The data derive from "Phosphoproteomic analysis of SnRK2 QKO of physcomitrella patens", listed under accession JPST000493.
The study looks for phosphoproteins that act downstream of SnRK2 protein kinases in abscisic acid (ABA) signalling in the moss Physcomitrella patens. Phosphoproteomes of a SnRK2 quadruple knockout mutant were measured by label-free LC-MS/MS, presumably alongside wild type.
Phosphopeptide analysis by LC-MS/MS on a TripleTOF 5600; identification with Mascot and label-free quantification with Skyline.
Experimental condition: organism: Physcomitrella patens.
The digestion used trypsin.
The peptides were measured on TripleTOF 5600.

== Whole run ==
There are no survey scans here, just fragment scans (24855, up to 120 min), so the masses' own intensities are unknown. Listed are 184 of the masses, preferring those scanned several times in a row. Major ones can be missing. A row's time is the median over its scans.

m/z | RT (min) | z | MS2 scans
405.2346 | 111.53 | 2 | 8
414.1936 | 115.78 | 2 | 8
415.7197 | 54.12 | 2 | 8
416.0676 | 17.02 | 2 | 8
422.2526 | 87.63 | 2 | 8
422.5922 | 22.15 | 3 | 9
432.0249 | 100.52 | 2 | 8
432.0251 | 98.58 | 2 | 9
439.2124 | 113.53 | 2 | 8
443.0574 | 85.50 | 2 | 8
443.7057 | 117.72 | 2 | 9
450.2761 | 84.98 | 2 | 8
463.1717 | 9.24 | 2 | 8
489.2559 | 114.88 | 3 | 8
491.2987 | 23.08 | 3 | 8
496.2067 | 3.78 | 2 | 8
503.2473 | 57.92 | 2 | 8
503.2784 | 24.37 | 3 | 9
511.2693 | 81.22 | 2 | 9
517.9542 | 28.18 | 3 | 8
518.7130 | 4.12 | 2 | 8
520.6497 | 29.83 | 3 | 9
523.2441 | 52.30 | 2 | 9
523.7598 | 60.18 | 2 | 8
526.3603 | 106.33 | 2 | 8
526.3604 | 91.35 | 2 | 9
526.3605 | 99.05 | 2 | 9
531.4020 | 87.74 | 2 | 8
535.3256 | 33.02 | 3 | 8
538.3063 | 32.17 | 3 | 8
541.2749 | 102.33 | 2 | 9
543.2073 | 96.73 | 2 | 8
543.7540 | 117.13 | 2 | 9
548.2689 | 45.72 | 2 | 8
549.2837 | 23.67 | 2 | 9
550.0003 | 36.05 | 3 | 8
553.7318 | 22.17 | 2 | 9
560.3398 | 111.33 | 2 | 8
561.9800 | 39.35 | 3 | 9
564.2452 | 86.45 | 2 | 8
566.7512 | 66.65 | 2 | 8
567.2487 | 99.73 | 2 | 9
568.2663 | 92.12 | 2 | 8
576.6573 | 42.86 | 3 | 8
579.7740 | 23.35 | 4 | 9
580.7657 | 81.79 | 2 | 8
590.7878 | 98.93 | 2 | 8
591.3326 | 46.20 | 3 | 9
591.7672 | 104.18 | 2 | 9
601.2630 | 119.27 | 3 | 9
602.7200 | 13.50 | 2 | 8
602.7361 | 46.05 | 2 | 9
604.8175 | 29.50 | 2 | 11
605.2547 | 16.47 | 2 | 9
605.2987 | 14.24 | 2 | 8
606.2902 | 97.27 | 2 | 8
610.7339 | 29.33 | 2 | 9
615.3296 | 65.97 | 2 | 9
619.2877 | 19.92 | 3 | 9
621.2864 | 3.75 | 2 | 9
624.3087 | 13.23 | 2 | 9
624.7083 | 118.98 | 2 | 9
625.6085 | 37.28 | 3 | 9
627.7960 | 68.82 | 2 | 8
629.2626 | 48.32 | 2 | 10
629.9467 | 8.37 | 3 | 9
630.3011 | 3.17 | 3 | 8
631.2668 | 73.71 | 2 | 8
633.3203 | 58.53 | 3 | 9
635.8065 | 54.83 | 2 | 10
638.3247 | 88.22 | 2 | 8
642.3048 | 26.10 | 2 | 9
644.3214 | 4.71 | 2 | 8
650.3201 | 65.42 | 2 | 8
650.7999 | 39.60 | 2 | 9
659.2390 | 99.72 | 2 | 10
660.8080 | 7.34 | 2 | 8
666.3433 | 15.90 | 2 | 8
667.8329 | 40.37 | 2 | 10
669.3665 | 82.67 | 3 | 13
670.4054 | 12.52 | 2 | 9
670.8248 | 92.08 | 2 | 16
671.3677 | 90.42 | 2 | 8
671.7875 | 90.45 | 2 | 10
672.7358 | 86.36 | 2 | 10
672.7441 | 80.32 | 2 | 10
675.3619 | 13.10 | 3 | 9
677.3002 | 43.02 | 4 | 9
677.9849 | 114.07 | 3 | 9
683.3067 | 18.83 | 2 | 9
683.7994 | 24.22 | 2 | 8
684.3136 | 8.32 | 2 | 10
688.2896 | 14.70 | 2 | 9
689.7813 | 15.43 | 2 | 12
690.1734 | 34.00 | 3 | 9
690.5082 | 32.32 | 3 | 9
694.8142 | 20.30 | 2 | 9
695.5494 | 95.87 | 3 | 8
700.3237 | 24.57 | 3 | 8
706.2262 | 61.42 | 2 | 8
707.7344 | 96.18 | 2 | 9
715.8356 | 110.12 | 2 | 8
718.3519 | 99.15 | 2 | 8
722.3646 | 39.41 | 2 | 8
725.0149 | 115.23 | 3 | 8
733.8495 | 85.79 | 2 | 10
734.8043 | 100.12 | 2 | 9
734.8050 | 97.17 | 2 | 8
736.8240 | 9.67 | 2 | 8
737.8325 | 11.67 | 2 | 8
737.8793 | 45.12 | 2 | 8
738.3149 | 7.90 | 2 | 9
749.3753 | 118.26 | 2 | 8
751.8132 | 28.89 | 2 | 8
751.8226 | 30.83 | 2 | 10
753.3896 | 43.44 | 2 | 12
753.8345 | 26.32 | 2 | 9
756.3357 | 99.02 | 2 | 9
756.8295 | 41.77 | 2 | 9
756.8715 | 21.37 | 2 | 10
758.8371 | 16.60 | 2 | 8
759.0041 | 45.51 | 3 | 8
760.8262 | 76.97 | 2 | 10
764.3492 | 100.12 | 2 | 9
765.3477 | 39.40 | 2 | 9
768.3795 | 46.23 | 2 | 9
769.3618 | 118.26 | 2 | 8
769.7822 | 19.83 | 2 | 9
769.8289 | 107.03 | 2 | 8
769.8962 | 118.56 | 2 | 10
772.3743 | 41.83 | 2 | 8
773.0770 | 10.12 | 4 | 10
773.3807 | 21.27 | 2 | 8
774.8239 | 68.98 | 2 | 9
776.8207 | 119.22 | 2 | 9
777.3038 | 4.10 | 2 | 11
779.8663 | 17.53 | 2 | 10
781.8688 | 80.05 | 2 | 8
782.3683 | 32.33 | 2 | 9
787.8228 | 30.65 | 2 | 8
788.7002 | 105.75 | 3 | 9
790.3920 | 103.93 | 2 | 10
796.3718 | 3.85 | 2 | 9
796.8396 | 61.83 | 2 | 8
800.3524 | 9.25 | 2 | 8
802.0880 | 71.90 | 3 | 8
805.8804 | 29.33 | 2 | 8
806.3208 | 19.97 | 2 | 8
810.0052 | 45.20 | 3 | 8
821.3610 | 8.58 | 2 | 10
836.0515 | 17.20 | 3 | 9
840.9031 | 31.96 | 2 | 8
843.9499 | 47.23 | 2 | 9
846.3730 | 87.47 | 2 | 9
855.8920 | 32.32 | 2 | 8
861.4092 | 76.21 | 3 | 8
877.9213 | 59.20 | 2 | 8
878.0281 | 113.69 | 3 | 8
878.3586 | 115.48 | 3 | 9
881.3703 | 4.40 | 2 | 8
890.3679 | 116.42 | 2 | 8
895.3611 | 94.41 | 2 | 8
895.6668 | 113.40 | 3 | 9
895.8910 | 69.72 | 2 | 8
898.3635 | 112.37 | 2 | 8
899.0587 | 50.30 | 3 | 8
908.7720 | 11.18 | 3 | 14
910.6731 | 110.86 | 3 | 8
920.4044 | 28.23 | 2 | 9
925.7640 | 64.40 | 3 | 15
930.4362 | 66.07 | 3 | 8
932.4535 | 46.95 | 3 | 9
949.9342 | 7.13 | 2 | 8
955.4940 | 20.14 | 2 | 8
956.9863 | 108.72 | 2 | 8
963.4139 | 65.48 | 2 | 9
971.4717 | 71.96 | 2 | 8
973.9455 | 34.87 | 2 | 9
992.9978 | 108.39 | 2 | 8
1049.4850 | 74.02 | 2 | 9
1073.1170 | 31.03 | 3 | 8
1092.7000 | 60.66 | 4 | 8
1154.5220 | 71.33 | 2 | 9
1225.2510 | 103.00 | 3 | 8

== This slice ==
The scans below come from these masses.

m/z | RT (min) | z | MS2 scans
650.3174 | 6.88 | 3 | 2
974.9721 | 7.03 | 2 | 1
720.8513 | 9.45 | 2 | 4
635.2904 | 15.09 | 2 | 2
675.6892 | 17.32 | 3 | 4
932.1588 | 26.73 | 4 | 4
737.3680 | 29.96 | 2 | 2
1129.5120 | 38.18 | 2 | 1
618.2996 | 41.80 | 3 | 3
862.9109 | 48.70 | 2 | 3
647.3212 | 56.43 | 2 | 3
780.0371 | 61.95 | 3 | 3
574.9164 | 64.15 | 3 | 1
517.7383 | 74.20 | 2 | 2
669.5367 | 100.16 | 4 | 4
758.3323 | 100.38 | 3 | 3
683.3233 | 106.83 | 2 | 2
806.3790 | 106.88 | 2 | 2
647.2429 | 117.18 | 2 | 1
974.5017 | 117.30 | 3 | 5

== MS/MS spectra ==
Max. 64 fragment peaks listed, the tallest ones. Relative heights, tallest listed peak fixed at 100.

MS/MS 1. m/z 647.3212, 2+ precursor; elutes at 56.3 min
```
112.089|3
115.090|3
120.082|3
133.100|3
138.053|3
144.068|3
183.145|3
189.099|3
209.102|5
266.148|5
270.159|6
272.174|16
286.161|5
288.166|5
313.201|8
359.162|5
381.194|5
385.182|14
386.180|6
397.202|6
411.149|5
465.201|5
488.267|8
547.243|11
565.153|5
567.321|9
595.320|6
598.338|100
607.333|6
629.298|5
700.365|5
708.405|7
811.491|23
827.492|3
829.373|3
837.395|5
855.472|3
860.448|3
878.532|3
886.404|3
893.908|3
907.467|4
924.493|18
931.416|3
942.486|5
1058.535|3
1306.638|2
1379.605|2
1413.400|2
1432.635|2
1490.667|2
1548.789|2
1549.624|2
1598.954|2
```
Proposed peptide: (+42.01)-ARDPILFS(+79.97)PR (0.99)
Marked peaks: 598.338 precursor-98(2+), 811.491 y7-98, 924.493 b8-98, 272.174 y2, 385.182 b3, 488.267 y4-98, 708.405 b6, 270.159 b2, 595.320 b5, 855.472 b7, 120.082 imm F

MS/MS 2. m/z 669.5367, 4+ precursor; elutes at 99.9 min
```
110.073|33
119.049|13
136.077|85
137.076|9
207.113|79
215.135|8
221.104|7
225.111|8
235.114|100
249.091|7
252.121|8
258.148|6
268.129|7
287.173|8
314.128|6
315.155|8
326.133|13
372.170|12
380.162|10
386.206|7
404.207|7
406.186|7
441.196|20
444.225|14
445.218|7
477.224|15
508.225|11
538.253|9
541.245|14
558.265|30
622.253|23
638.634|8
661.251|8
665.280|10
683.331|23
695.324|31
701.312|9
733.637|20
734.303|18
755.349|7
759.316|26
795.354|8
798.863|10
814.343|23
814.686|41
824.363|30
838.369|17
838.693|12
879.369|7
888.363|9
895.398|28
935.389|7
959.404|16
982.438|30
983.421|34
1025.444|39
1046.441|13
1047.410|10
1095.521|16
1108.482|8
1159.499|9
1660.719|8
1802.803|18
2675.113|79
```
Proposed peptide: YALEPHHS(+79.97)PSTSELSAEHNGM(+15.99)ER (0.75) / another sequence or form (0.25)
Marked peaks: 136.077 imm Y, 2675.113 precursor, 207.113 a2, 110.073 imm H, 695.324 y6-64, 982.438 y9-64, 824.363 y7-64, 558.265 y5-64, 895.398 y8-64, 759.316 y6, 622.253 y5, 814.343 y21(3+), 733.637 y19(3+), 1095.521 y10-64, 959.404 y8, 1046.441 y9, 508.225 y4, 665.280 precursor-17(4+), 380.162 y6(2+), 888.363 y7, 1159.499 y10, 1660.719 y15

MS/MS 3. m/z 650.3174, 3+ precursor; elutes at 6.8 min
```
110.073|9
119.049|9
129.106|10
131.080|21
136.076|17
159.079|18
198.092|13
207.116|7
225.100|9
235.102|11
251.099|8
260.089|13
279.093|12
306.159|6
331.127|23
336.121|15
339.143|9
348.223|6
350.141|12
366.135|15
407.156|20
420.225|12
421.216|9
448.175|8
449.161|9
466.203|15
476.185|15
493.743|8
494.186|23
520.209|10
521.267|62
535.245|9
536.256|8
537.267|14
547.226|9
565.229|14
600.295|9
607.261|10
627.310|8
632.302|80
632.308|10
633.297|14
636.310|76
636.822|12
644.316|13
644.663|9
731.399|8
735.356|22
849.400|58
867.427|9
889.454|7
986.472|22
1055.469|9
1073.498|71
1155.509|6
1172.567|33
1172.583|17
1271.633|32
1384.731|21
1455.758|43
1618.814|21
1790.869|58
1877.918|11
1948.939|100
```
Proposed peptide: ASGDYAIVVSHNVDSGTTR (0.99)
Marked peaks: 1948.939 precursor, 636.310 y12(2+), 1073.498 y10, 521.267 y5, 849.400 y8, 1790.869 y17, 1455.758 y14, 1172.567 y11, 1271.633 y12, 494.186 b5, 331.127 b4, 986.472 y9, 735.356 y7, 131.080 a2, 1384.731 y13, 1618.814 y15, 407.156 int. GDYA, 159.079 b2, 136.076 imm Y, 476.185 b5-18, 466.203 int. HNVD, 336.121 int. GDY, 565.229 b6, 644.316 precursor-18(3+), 260.089 int. SGD, 1877.918 y18, 110.073 imm H, 225.100 int. SH, 1055.469 y10-18, 339.143 int. SHN, 867.427 y16(2+), 627.310 y12-18(2+), 493.743 y9(2+)

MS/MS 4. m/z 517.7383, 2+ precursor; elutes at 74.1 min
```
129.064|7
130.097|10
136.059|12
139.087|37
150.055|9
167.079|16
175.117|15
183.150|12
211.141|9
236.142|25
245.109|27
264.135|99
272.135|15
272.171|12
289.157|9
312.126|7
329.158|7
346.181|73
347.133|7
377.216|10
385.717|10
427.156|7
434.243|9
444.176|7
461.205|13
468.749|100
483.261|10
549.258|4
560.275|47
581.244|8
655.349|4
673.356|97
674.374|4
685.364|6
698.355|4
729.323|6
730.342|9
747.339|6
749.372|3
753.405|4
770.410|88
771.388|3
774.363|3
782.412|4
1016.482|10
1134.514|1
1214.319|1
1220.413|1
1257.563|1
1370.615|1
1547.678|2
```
Proposed peptide: S(+79.97)PPLVDGNR (0.99)
Marked peaks: 468.749 precursor-98(2+), 264.135 b3-98, 673.356 y6, 770.410 y7, 346.181 y3, 560.275 y5, 167.079 b2-98, 175.117 y1, 272.135 y2-17, 461.205 y4, 183.150 int. PL-28, 377.216 b4-98, 385.717 y7(2+), 211.141 int. PL, 434.243 y8(2+), 289.157 y2, 329.158 y3-17, 444.176 y4-17, 655.349 y6-18

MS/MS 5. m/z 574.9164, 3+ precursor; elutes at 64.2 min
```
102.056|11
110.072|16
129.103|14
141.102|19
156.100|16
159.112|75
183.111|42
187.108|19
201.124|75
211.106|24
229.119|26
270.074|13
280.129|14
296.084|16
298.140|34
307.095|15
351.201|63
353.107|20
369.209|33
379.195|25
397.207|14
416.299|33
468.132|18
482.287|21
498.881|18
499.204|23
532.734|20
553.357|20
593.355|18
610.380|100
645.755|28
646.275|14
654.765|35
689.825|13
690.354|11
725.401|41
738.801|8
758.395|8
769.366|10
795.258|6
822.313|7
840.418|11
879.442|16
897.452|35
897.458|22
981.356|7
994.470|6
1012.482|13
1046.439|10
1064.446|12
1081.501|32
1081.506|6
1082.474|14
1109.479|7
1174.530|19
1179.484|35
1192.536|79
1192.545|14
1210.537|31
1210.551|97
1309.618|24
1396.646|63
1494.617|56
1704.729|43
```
Proposed peptide: EVSVES(+79.97)DGDDGHRLK (0.98)
Marked peaks: 610.380 y5, 1210.551 y11-98, 201.124 a2, 159.112 int. VS-28, 1396.646 y13-98, 1494.617 y13, 725.401 y6, 1179.484 y10, 654.765 y11(2+), 897.452 y8, 298.140 b3-18, 416.299 y3, 1081.501 y10-98, 645.755 y11-18(2+), 229.119 b2, 211.106 b2-18, 1309.618 y12-98, 553.357 y4, 187.108 int. VS, 498.881 y13(3+), 593.355 y5-17, 110.072 imm H, 879.442 y8-18, 129.103 y1-18, 397.207 b4-18, 1012.482 y9, 102.056 a1, 738.801 y13-18(2+), 994.470 y9-18

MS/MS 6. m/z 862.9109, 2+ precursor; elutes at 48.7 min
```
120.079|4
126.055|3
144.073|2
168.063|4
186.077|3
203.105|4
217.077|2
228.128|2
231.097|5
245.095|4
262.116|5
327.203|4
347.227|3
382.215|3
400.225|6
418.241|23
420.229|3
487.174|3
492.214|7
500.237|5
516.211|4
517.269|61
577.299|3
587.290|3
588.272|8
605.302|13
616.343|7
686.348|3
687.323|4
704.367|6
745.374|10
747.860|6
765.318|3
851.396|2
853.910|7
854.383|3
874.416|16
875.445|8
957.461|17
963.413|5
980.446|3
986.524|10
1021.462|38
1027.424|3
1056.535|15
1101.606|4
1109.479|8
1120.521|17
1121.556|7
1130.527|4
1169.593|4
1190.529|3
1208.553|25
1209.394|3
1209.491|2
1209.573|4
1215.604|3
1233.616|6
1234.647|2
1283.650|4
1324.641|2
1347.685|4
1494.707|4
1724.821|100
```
Proposed peptide: TEFNLVM(+15.99)EEVPSSAR (0.99)
Marked peaks: 1724.821 precursor, 517.269 y5, 1021.462 y9, 1208.553 b10, 957.461 y9-64, 1120.521 y10, 874.416 y8, 1056.535 y10-64, 605.302 b5, 745.374 y7, 588.272 b5-17, 1109.479 b9, 492.214 b4, 616.343 y6, 853.910 precursor-18(2+), 1233.616 y11, 704.367 b6, 747.860 y13(2+), 500.237 y5-17, 963.413 b8-17, 262.116 int. FN, 231.097 b2, 120.079 imm F, 203.105 a2, 1283.650 y12-64, 1494.707 y13, 687.323 b6-17, 327.203 int. NLV, 980.446 b8, 854.383 precursor-17(2+), 577.299 a5, 587.290 b5-18, 1190.529 b10-18, 686.348 b6-18, 1215.604 y11-18, 851.396 b7

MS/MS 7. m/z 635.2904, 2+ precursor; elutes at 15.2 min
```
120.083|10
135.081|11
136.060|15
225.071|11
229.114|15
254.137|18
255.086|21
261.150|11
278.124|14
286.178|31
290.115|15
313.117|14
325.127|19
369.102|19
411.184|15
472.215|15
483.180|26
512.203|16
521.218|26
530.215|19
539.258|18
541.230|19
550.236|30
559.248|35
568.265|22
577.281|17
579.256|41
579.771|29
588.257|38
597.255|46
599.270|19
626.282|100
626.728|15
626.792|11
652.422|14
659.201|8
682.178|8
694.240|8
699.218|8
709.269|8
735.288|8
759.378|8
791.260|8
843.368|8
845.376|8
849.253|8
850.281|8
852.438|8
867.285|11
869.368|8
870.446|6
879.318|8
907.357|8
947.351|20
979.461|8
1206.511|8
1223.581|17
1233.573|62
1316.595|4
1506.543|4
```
Proposed peptide: no confident match

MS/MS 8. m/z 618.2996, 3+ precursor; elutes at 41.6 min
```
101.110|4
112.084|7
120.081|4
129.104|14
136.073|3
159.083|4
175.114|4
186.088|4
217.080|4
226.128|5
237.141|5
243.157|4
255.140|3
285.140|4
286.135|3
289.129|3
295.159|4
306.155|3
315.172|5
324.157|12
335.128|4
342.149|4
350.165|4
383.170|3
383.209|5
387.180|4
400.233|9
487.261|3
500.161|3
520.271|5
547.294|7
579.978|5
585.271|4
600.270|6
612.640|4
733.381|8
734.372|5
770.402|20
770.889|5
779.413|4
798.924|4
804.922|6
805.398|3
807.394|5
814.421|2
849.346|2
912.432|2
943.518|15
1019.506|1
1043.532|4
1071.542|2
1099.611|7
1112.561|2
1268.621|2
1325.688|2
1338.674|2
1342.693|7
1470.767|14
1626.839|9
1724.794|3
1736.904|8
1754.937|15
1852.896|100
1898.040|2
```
Proposed peptide: KSS(+79.97)GAGADRPLWFPGAR (0.55) / KS(+79.97)SGAGADRPLWFPGAR (0.40)
The site of the modification is ambiguous.
Marked peaks, taking the likeliest candidate: 1852.896 precursor, 770.402 y15-98(2+), 943.518 y8, 1470.767 y14, 1626.839 y16-98, 400.233 y4, 733.381 y6, 1099.611 y9, 1342.693 y12, 547.294 y5, 383.209 y4-17, 120.081 imm F, 186.088 int. GAG, 1724.794 y16, 1325.688 y12-17

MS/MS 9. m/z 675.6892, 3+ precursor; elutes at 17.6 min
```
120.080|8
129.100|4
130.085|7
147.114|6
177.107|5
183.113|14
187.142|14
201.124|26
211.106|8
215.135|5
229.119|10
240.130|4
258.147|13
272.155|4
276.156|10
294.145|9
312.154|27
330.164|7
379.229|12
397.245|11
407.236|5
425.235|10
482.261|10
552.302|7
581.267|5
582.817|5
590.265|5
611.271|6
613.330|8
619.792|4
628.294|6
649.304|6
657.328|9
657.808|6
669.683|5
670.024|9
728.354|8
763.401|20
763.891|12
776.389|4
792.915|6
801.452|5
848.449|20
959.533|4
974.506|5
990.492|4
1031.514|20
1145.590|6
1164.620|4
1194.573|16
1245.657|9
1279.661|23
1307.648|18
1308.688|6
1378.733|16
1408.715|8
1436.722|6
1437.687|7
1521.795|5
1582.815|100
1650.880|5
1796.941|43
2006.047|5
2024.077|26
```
Proposed peptide: Q(+0.98)VTLGFVDLLRDDYIEK (0.99)
Marked peaks: 1582.815 y13, 1796.941 y15, 312.154 b3-18, 201.124 a2, 1279.661 y10, 848.449 y14(2+), 763.401 y12(2+), 1378.733 y11, 258.147 y2-18, 276.156 y2, 229.119 b2, 482.261 b5-18, 425.235 b4-18, 670.024 precursor-17(3+), 120.080 imm F, 211.106 b2-18, 552.302 y4, 130.085 y1-17, 330.164 b3, 147.114 y1, 582.817 y9(2+), 974.506 b9, 669.683 precursor-18(3+), 1164.620 y9

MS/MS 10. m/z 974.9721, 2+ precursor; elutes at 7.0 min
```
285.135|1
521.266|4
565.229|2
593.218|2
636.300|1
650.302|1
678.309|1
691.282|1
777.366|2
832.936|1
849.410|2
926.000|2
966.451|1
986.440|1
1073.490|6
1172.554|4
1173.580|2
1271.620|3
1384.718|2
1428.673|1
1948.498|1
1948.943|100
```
The same neutral mass as scan 3, at another charge and at about the same time. The peaks in common include that scan's b6, y5, y8, y10, y11, y12 and y13.
Proposed peptide: ASGDYAIVVSHNVDSGTTR (0.90)
Marked peaks: 1948.943 precursor, 1073.490 y10, 1172.554 y11, 521.266 y5, 1271.620 y12, 777.366 b8, 1384.718 y13, 565.229 b6, 849.410 y8, 966.451 precursor-17(2+), 1428.673 b14, 636.300 y6, 678.309 b7

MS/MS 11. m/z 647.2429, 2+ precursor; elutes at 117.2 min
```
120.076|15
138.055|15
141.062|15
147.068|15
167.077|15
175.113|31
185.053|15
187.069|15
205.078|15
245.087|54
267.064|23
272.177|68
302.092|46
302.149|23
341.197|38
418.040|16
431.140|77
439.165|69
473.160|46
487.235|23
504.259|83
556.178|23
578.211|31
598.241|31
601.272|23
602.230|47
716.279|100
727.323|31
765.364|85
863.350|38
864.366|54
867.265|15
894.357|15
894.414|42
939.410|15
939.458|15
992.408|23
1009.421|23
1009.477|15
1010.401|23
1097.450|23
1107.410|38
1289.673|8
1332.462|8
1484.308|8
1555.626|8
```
Proposed peptide: ADDEFNYS(+79.97)PR (0.99)
Marked peaks: 716.279 y5, 765.364 y6-98, 504.259 y4-98, 431.140 b4, 439.165 y3, 272.177 y2, 602.230 y4, 894.414 y7-98, 341.197 y3-98, 863.350 y6, 1107.410 y8, 578.211 b5, 1009.421 y8-98, 187.069 b2

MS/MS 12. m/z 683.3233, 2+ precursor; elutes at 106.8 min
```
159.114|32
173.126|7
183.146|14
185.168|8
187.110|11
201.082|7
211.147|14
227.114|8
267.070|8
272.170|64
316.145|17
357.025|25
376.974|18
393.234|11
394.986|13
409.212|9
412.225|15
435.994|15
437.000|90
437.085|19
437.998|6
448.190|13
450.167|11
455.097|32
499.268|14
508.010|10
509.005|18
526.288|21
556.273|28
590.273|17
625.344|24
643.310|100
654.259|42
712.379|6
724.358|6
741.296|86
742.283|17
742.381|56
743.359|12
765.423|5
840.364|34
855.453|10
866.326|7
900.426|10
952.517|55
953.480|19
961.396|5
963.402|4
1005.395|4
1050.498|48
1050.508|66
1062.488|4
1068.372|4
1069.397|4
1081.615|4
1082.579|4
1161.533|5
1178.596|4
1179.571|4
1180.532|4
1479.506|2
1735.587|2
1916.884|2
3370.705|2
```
Proposed peptide: SVEPLVSGSAS(+79.97)PR (0.98)
Marked peaks: 643.310 y7-98, 741.296 y7, 272.170 y2, 742.381 y8-98, 952.517 y10-98, 1050.498 y10, 654.259 y6, 840.364 y8, 159.114 a2, 556.273 y6-98, 625.344 b6, 526.288 b5, 590.273 y11(2+), 316.145 b3, 412.225 y4-98, 499.268 y5-98, 187.110 b2, 855.453 y9-98, 712.379 b7, 1161.533 y11-18

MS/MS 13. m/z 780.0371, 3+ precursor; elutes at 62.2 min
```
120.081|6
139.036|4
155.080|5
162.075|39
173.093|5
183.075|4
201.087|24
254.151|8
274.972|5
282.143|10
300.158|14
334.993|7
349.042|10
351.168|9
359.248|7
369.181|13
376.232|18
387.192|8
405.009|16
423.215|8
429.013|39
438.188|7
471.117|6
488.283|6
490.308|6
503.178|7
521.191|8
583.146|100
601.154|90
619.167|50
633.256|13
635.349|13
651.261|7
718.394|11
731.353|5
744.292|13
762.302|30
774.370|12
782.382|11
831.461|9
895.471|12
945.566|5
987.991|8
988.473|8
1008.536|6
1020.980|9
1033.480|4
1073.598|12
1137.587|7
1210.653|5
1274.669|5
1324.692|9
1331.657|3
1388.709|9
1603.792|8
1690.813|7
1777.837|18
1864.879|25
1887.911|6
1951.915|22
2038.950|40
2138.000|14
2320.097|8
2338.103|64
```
Proposed peptide: EAVSSSSSSQGGHELLM(+15.99)FEALR (0.99)
Marked peaks: 2338.103 precursor, 2038.950 y19, 1864.879 y17, 201.087 b2, 1951.915 y18, 1777.837 y16, 300.158 b3, 2138.000 y20, 635.349 y5, 369.181 b4-18, 895.471 y7, 774.370 precursor-17(3+), 1073.598 y9-64, 782.382 y6, 282.143 b3-18, 1324.692 y12-64, 1388.709 y12, 1603.792 y14, 387.192 b4, 1690.813 y15, 1137.587 y9, 120.081 imm F, 1008.536 y8, 488.283 y4, 1887.911 y18-64, 173.093 a2, 1274.669 y10, 1210.653 y10-64, 183.075 b2-18, 1331.657 y11

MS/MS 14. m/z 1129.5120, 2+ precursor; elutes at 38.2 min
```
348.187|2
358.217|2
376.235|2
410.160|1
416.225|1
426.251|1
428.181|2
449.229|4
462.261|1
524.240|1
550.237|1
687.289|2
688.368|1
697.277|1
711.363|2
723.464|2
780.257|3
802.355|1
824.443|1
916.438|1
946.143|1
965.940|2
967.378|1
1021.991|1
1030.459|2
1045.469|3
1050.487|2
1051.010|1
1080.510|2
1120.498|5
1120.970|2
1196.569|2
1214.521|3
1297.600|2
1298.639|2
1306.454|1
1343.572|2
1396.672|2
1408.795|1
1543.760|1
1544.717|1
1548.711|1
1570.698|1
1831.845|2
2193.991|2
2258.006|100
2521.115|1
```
Proposed peptide: GTGPDSAEM(+15.99)VTDEGAIYVTSNK (0.90)
Marked peaks: 2258.006 precursor, 1120.498 precursor-18(2+), 449.229 y4, 711.363 y6, 348.187 y3, 1196.569 y11, 1297.600 y12, 1120.970 precursor-17(2+), 428.181 b5, 1050.487 y20(2+), 1396.672 y13, 410.160 b5-18, 697.277 b8-18, 824.443 y7, 1543.760 y14

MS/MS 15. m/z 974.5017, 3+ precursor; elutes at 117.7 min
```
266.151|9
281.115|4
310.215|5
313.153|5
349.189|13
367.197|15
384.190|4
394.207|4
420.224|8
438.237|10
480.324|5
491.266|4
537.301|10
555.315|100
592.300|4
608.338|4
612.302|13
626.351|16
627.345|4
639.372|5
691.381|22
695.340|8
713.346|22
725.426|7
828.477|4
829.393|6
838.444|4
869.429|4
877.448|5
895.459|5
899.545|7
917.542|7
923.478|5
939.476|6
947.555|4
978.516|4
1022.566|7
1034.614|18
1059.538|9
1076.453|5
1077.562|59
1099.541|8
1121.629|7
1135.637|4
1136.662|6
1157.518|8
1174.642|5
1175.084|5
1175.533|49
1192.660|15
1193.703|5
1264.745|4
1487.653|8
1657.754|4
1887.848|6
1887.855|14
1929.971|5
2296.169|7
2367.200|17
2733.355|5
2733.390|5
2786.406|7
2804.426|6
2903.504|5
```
Proposed peptide: VAS(+79.97)PPTGVGETVPSAGAVETPIVVAPPATAV (0.65) / VASPPT(+79.97)GVGETVPSAGAVETPIVVAPPATAV (0.15) / VASPPTGVGET(+79.97)VPSAGAVETPIVVAPPATAV (0.05)
The site of the modification is ambiguous.
Marked peaks, taking the likeliest candidate: 555.315 y6, 1077.562 b12-98, 1175.533 b12, 691.381 b8-98, 1034.614 y11, 2367.200 b25, 626.351 y7, 367.197 int. PPAT, 1887.855 b20, 438.237 int. PPATA, 537.301 y6-18, 266.151 int. APP, 1157.518 b12-18, 1487.653 b16, 725.426 y8, 2296.169 b24, 2786.406 b30-18, 2804.426 b30, 2733.390 b29, 1076.453 b11, 313.153 int. PSAG, 310.215 int. PIV, 877.448 b10-98, 592.300 b7-98, 608.338 y7-18, 1657.754 b18, 384.190 int. PSAGA

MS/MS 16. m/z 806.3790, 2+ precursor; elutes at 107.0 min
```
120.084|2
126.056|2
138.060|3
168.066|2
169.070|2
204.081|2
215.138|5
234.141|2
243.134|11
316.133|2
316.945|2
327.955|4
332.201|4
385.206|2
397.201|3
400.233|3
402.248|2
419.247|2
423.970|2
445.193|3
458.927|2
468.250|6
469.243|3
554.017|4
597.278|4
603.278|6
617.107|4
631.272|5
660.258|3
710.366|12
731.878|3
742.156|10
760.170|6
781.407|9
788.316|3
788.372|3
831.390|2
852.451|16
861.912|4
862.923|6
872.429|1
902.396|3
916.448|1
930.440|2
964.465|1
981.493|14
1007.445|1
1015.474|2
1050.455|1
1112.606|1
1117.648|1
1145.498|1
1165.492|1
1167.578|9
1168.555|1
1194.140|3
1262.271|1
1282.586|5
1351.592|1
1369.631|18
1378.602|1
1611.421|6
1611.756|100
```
Proposed peptide: LESDWEAALEAYSK (0.99)
Marked peaks: 1611.756 precursor, 1369.631 y12, 852.451 y8, 981.493 y9, 710.366 y6, 243.134 b2, 1167.578 y10, 781.407 y7, 468.250 y4, 603.278 a5, 215.138 a2, 631.272 b5, 1282.586 y11, 597.278 y5, 902.396 b8, 397.201 y3, 445.193 b4, 234.141 y2, 385.206 int. EAAL, 1015.474 b9, 1351.592 y12-18, 964.465 y9-17, 1378.602 b12

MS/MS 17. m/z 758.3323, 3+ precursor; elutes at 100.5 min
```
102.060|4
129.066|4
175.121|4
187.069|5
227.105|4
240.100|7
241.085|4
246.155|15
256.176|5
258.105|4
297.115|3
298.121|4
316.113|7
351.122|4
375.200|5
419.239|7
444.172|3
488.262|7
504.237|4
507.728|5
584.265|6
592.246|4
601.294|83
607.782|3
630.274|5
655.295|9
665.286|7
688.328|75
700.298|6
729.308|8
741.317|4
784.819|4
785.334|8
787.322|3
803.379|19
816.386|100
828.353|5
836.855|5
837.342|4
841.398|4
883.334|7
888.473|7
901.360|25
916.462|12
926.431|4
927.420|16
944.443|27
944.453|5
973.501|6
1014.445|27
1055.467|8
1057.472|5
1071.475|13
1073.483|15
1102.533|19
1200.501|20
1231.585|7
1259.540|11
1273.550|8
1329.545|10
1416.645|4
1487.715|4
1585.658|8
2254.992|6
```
Proposed peptide: RVYS(+79.97)NSNLGEEQGASPEEAR (0.85) / RVYSNS(+79.97)NLGEEQGASPEEAR (0.15)
The site of the modification is ambiguous.
Marked peaks, taking the likeliest candidate: 816.386 y8, 601.294 y5, 688.328 y6, 1014.445 b8, 944.443 y9, 901.360 b7, 1200.501 b10, 803.379 b7-98, 1102.533 b10-98, 927.420 y9-17, 246.155 y2, 1073.483 y10, 1071.475 b9, 916.462 b8-98, 1259.540 y12, 1329.545 b11, 1055.467 y10-18, 729.308 b12(2+), 1585.658 b14, 883.334 b7-18, 665.286 b11(2+), 488.262 b4-98, 419.239 b3, 316.113 int. GEE, 1231.585 b11-98, 584.265 y5-17, 973.501 b9-98, 828.353 b15-17(2+), 256.176 b2, 630.274 y12(2+), 836.855 b15(2+), 375.200 y3, 507.728 b8(2+), 1416.645 b13-98, 129.066 int. GA, 227.105 int. PE, 175.121 y1, 1487.715 b14-98, 504.237 y4, 926.431 y9-18, 592.246 b10-17(2+), 784.819 b14-17(2+), 444.172 int. GEEQ, 787.322 b6

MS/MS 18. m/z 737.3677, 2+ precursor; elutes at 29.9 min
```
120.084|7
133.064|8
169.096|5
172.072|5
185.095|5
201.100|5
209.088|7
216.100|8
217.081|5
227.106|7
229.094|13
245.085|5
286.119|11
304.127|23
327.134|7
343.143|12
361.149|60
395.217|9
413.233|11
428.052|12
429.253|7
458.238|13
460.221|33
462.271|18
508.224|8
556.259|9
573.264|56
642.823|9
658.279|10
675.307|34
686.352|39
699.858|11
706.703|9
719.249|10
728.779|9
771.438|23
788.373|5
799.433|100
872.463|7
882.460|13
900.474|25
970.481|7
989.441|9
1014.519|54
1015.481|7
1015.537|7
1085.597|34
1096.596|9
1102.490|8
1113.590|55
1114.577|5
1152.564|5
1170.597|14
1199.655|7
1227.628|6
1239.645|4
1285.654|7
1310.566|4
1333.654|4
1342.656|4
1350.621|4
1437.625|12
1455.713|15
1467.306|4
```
Proposed peptide: RSVDDLITNVGGGGGG (0.99)
Marked peaks: 799.433 b7, 361.149 y6, 573.264 b5, 1113.590 b10, 1014.519 b9, 686.352 b6, 1085.597 a10, 675.307 y9, 460.221 y7, 900.474 b8, 304.127 y5, 771.438 a7, 1170.597 b11, 229.094 y4-18, 458.238 b4, 882.460 b8-18, 699.858 b15(2+), 658.279 y9-17, 642.823 b13(2+), 216.100 int. TN, 1227.628 b12, 172.072 y3-18

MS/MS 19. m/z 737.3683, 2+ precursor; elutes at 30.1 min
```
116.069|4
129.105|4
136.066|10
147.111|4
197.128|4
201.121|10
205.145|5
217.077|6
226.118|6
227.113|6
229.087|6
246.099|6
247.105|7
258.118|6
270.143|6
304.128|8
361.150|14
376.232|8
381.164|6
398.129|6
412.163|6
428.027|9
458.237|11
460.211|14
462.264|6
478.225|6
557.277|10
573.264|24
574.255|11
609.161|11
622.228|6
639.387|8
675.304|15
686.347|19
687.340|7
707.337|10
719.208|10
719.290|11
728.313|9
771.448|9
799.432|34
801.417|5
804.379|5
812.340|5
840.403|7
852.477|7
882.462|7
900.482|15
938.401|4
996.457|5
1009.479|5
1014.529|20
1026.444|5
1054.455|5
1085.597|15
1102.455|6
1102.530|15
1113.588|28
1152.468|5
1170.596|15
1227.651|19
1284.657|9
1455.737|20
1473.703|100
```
Same precursor as scan 18 and at about the same time. Shared peaks include that scan's b9, b10, b11, b12, y5, y6, y7 and y9.
Proposed peptide: RSVDDLITNVGGGGGG (0.99)
Marked peaks: 799.432 b7, 1113.588 b10, 573.264 b5, 1014.529 b9, 686.347 b6, 1227.651 b12, 900.482 b8, 1085.597 a10, 1170.596 b11, 675.304 y9, 460.211 y7, 361.150 y6, 574.255 y8, 458.237 b4, 1284.657 b13, 304.128 y5, 247.105 y4, 882.462 b8-18, 227.113 b2-17

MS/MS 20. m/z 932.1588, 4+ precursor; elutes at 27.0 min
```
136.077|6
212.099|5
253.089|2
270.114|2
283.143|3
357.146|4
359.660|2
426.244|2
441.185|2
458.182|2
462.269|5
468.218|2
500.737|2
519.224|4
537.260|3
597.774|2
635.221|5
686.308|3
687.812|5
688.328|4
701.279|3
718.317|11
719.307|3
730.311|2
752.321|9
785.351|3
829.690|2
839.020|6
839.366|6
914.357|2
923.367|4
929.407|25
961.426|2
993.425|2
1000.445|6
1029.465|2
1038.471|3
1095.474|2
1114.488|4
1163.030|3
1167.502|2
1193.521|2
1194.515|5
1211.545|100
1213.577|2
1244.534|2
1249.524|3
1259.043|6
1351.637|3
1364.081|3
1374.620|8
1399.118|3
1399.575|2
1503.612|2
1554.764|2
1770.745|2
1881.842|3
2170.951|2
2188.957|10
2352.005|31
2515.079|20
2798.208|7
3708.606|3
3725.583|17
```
Proposed peptide: TAAHSS(+79.97)PPRGPSYNPSTGGTANYYPNAPNPYTSNH (0.80) / TAAHSSPPRGPSY(+79.97)NPSTGGTANYYPNAPNPYTSNH (0.10) / another sequence or form (0.10)
The site of the modification is ambiguous.
Marked peaks, taking the likeliest candidate: 1211.545 y11, 2352.005 b23, 929.407 y8, 2515.079 b24, 3725.583 precursor, 718.317 y6, 2188.957 b22, 752.321 b14(2+), 1374.620 y12, 839.020 b24(3+), 136.077 imm Y, 1000.445 y9, 687.812 y12(2+), 635.221 b6, 1194.515 y11-17, 1114.488 y10, 357.146 y3, 1399.118 b27(2+), 1249.524 b24-17(2+), 686.308 b13-18(2+), 701.279 y6-17, 993.425 b20-18(2+), 1503.612 b14, 1193.521 y11-18, 1167.502 b23-18(2+), 468.218 b5, 500.737 y9(2+), 730.311 b22(3+), 270.114 y2, 1770.745 b17-18, 597.774 y11-17(2+), 2170.951 b22-18, 253.089 y2-17, 359.660 y6(2+)

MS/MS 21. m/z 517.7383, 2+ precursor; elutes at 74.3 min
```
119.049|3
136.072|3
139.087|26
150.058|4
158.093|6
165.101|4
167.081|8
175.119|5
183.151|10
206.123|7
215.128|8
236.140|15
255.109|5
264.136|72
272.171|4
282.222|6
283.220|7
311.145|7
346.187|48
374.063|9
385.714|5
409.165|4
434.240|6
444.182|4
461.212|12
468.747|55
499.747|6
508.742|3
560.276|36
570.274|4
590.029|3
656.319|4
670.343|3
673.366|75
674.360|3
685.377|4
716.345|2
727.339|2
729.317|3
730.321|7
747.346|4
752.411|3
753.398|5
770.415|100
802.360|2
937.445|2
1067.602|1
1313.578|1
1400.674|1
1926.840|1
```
Same precursor as scan 4 and at about the same time. The peaks in common include scan 4's y1, y3, y4, y5, y6, y7, y7(2+) and y8(2+).
Proposed peptide: S(+79.97)PPLVDGNR (0.99)
Marked peaks: 770.415 y7, 673.366 y6, 264.136 b3-98, 468.747 precursor-98(2+), 346.187 y3, 560.276 y5, 461.212 y4, 167.081 b2-98, 158.093 y1-17, 434.240 y8(2+), 175.119 y1, 385.714 y7(2+), 753.398 y7-17, 444.182 y4-17, 508.742 precursor-18(2+), 752.411 y7-18

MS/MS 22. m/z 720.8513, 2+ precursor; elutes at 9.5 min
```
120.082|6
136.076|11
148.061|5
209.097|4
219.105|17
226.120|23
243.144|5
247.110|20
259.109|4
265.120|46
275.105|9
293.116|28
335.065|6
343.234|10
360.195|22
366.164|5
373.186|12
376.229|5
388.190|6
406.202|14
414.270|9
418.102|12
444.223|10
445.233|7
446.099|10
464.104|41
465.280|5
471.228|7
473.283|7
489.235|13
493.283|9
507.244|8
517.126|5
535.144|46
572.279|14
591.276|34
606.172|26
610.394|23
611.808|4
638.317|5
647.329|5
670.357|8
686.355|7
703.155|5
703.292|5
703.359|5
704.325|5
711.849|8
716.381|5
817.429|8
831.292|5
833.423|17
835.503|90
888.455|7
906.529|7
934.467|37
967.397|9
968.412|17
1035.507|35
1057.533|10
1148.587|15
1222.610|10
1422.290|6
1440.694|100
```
Proposed peptide: EYLTTNKPQFAE (0.99)
Marked peaks: 1440.694 precursor, 265.120 a2, 934.467 y8, 1035.507 y9, 591.276 y5, 293.116 b2, 360.195 y6(2+), 833.423 y7, 1148.587 y10, 406.202 b3, 489.235 b4-18, 373.186 int. PQF, 136.076 imm Y, 1057.533 b9-18, 444.223 int. PQFA, 1222.610 b10, 275.105 b2-18, 711.849 precursor-18(2+), 507.244 b4, 120.082 imm F, 388.190 b3-18, 366.164 y3, 148.061 y1, 647.329 b11(2+), 704.325 b6-18, 638.317 b11-18(2+), 611.808 b10(2+)

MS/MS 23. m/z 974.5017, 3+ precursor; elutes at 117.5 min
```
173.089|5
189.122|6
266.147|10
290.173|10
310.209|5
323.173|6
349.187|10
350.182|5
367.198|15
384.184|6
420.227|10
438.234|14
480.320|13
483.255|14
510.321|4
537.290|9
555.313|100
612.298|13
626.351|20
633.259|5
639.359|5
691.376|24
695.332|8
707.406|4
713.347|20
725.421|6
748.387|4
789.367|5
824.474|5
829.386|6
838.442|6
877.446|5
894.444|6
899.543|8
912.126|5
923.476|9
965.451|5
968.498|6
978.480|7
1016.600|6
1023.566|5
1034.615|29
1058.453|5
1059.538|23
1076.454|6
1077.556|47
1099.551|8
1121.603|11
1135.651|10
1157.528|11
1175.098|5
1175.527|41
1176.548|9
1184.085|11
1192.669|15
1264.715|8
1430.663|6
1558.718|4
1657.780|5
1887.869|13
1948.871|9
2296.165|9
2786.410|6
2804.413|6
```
Proposed peptide: VAS(+79.97)PPTGVGETVPSAGAVETPIVVAPPATAV (0.80) / VASPPT(+79.97)GVGETVPSAGAVETPIVVAPPATAV (0.15)
The site of the modification is ambiguous.
Marked peaks, taking the likeliest candidate: 555.313 y6, 1077.556 b12-98, 1175.527 b12, 1034.615 y11, 691.376 b8-98, 626.351 y7, 367.198 int. PPAT, 483.255 int. PSAGAV, 438.234 int. PPATA, 480.320 int. PIVVA, 1887.869 b20, 1157.528 b12-18, 1135.651 y12, 290.173 y3, 2296.165 b24, 1264.715 y13, 978.480 b11-98, 189.122 y2, 384.184 int. PSAGA, 968.498 precursor-18(3+), 1076.454 b11, 1430.663 b15, 2804.413 b30, 2786.410 b30-18, 725.421 y8, 1016.600 y11-18, 877.446 b10-98, 1058.453 b11-18, 789.367 b8, 824.474 y9, 633.259 b6, 1657.780 b18, 707.406 y8-18, 1558.718 b17, 748.387 b9-98

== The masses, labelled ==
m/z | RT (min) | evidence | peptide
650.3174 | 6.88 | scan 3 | ASGDYAIVVSHNVDSGTTR
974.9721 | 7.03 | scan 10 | ASGDYAIVVSHNVDSGTTR
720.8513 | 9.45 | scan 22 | EYLTTNKPQFAE
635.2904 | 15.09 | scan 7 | unlabelled
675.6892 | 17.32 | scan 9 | Q(+0.98)VTLGFVDLLRDDYIEK
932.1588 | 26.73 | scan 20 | TAAHSS(+79.97)PPRGPSYNPSTGGTANYYPNAPNPYTSNH (site uncertain)
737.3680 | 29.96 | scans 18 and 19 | RSVDDLITNVGGGGGG
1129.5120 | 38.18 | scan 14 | GTGPDSAEM(+15.99)VTDEGAIYVTSNK
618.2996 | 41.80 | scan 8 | KSS(+79.97)GAGADRPLWFPGAR (site uncertain)
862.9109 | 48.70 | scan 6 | TEFNLVM(+15.99)EEVPSSAR
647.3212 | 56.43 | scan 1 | (+42.01)-ARDPILFS(+79.97)PR
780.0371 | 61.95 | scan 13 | EAVSSSSSSQGGHELLM(+15.99)FEALR
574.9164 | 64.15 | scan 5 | EVSVES(+79.97)DGDDGHRLK
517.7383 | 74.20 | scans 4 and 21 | S(+79.97)PPLVDGNR
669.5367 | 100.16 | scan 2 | YALEPHHS(+79.97)PSTSELSAEHNGM(+15.99)ER (uncertain)
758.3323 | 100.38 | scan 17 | RVYS(+79.97)NSNLGEEQGASPEEAR (site uncertain)
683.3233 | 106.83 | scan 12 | SVEPLVSGSAS(+79.97)PR
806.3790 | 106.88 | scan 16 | LESDWEAALEAYSK
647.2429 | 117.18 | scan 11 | ADDEFNYS(+79.97)PR
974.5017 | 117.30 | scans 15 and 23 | VAS(+79.97)PPTGVGETVPSAGAVETPIVVAPPATAV (site uncertain)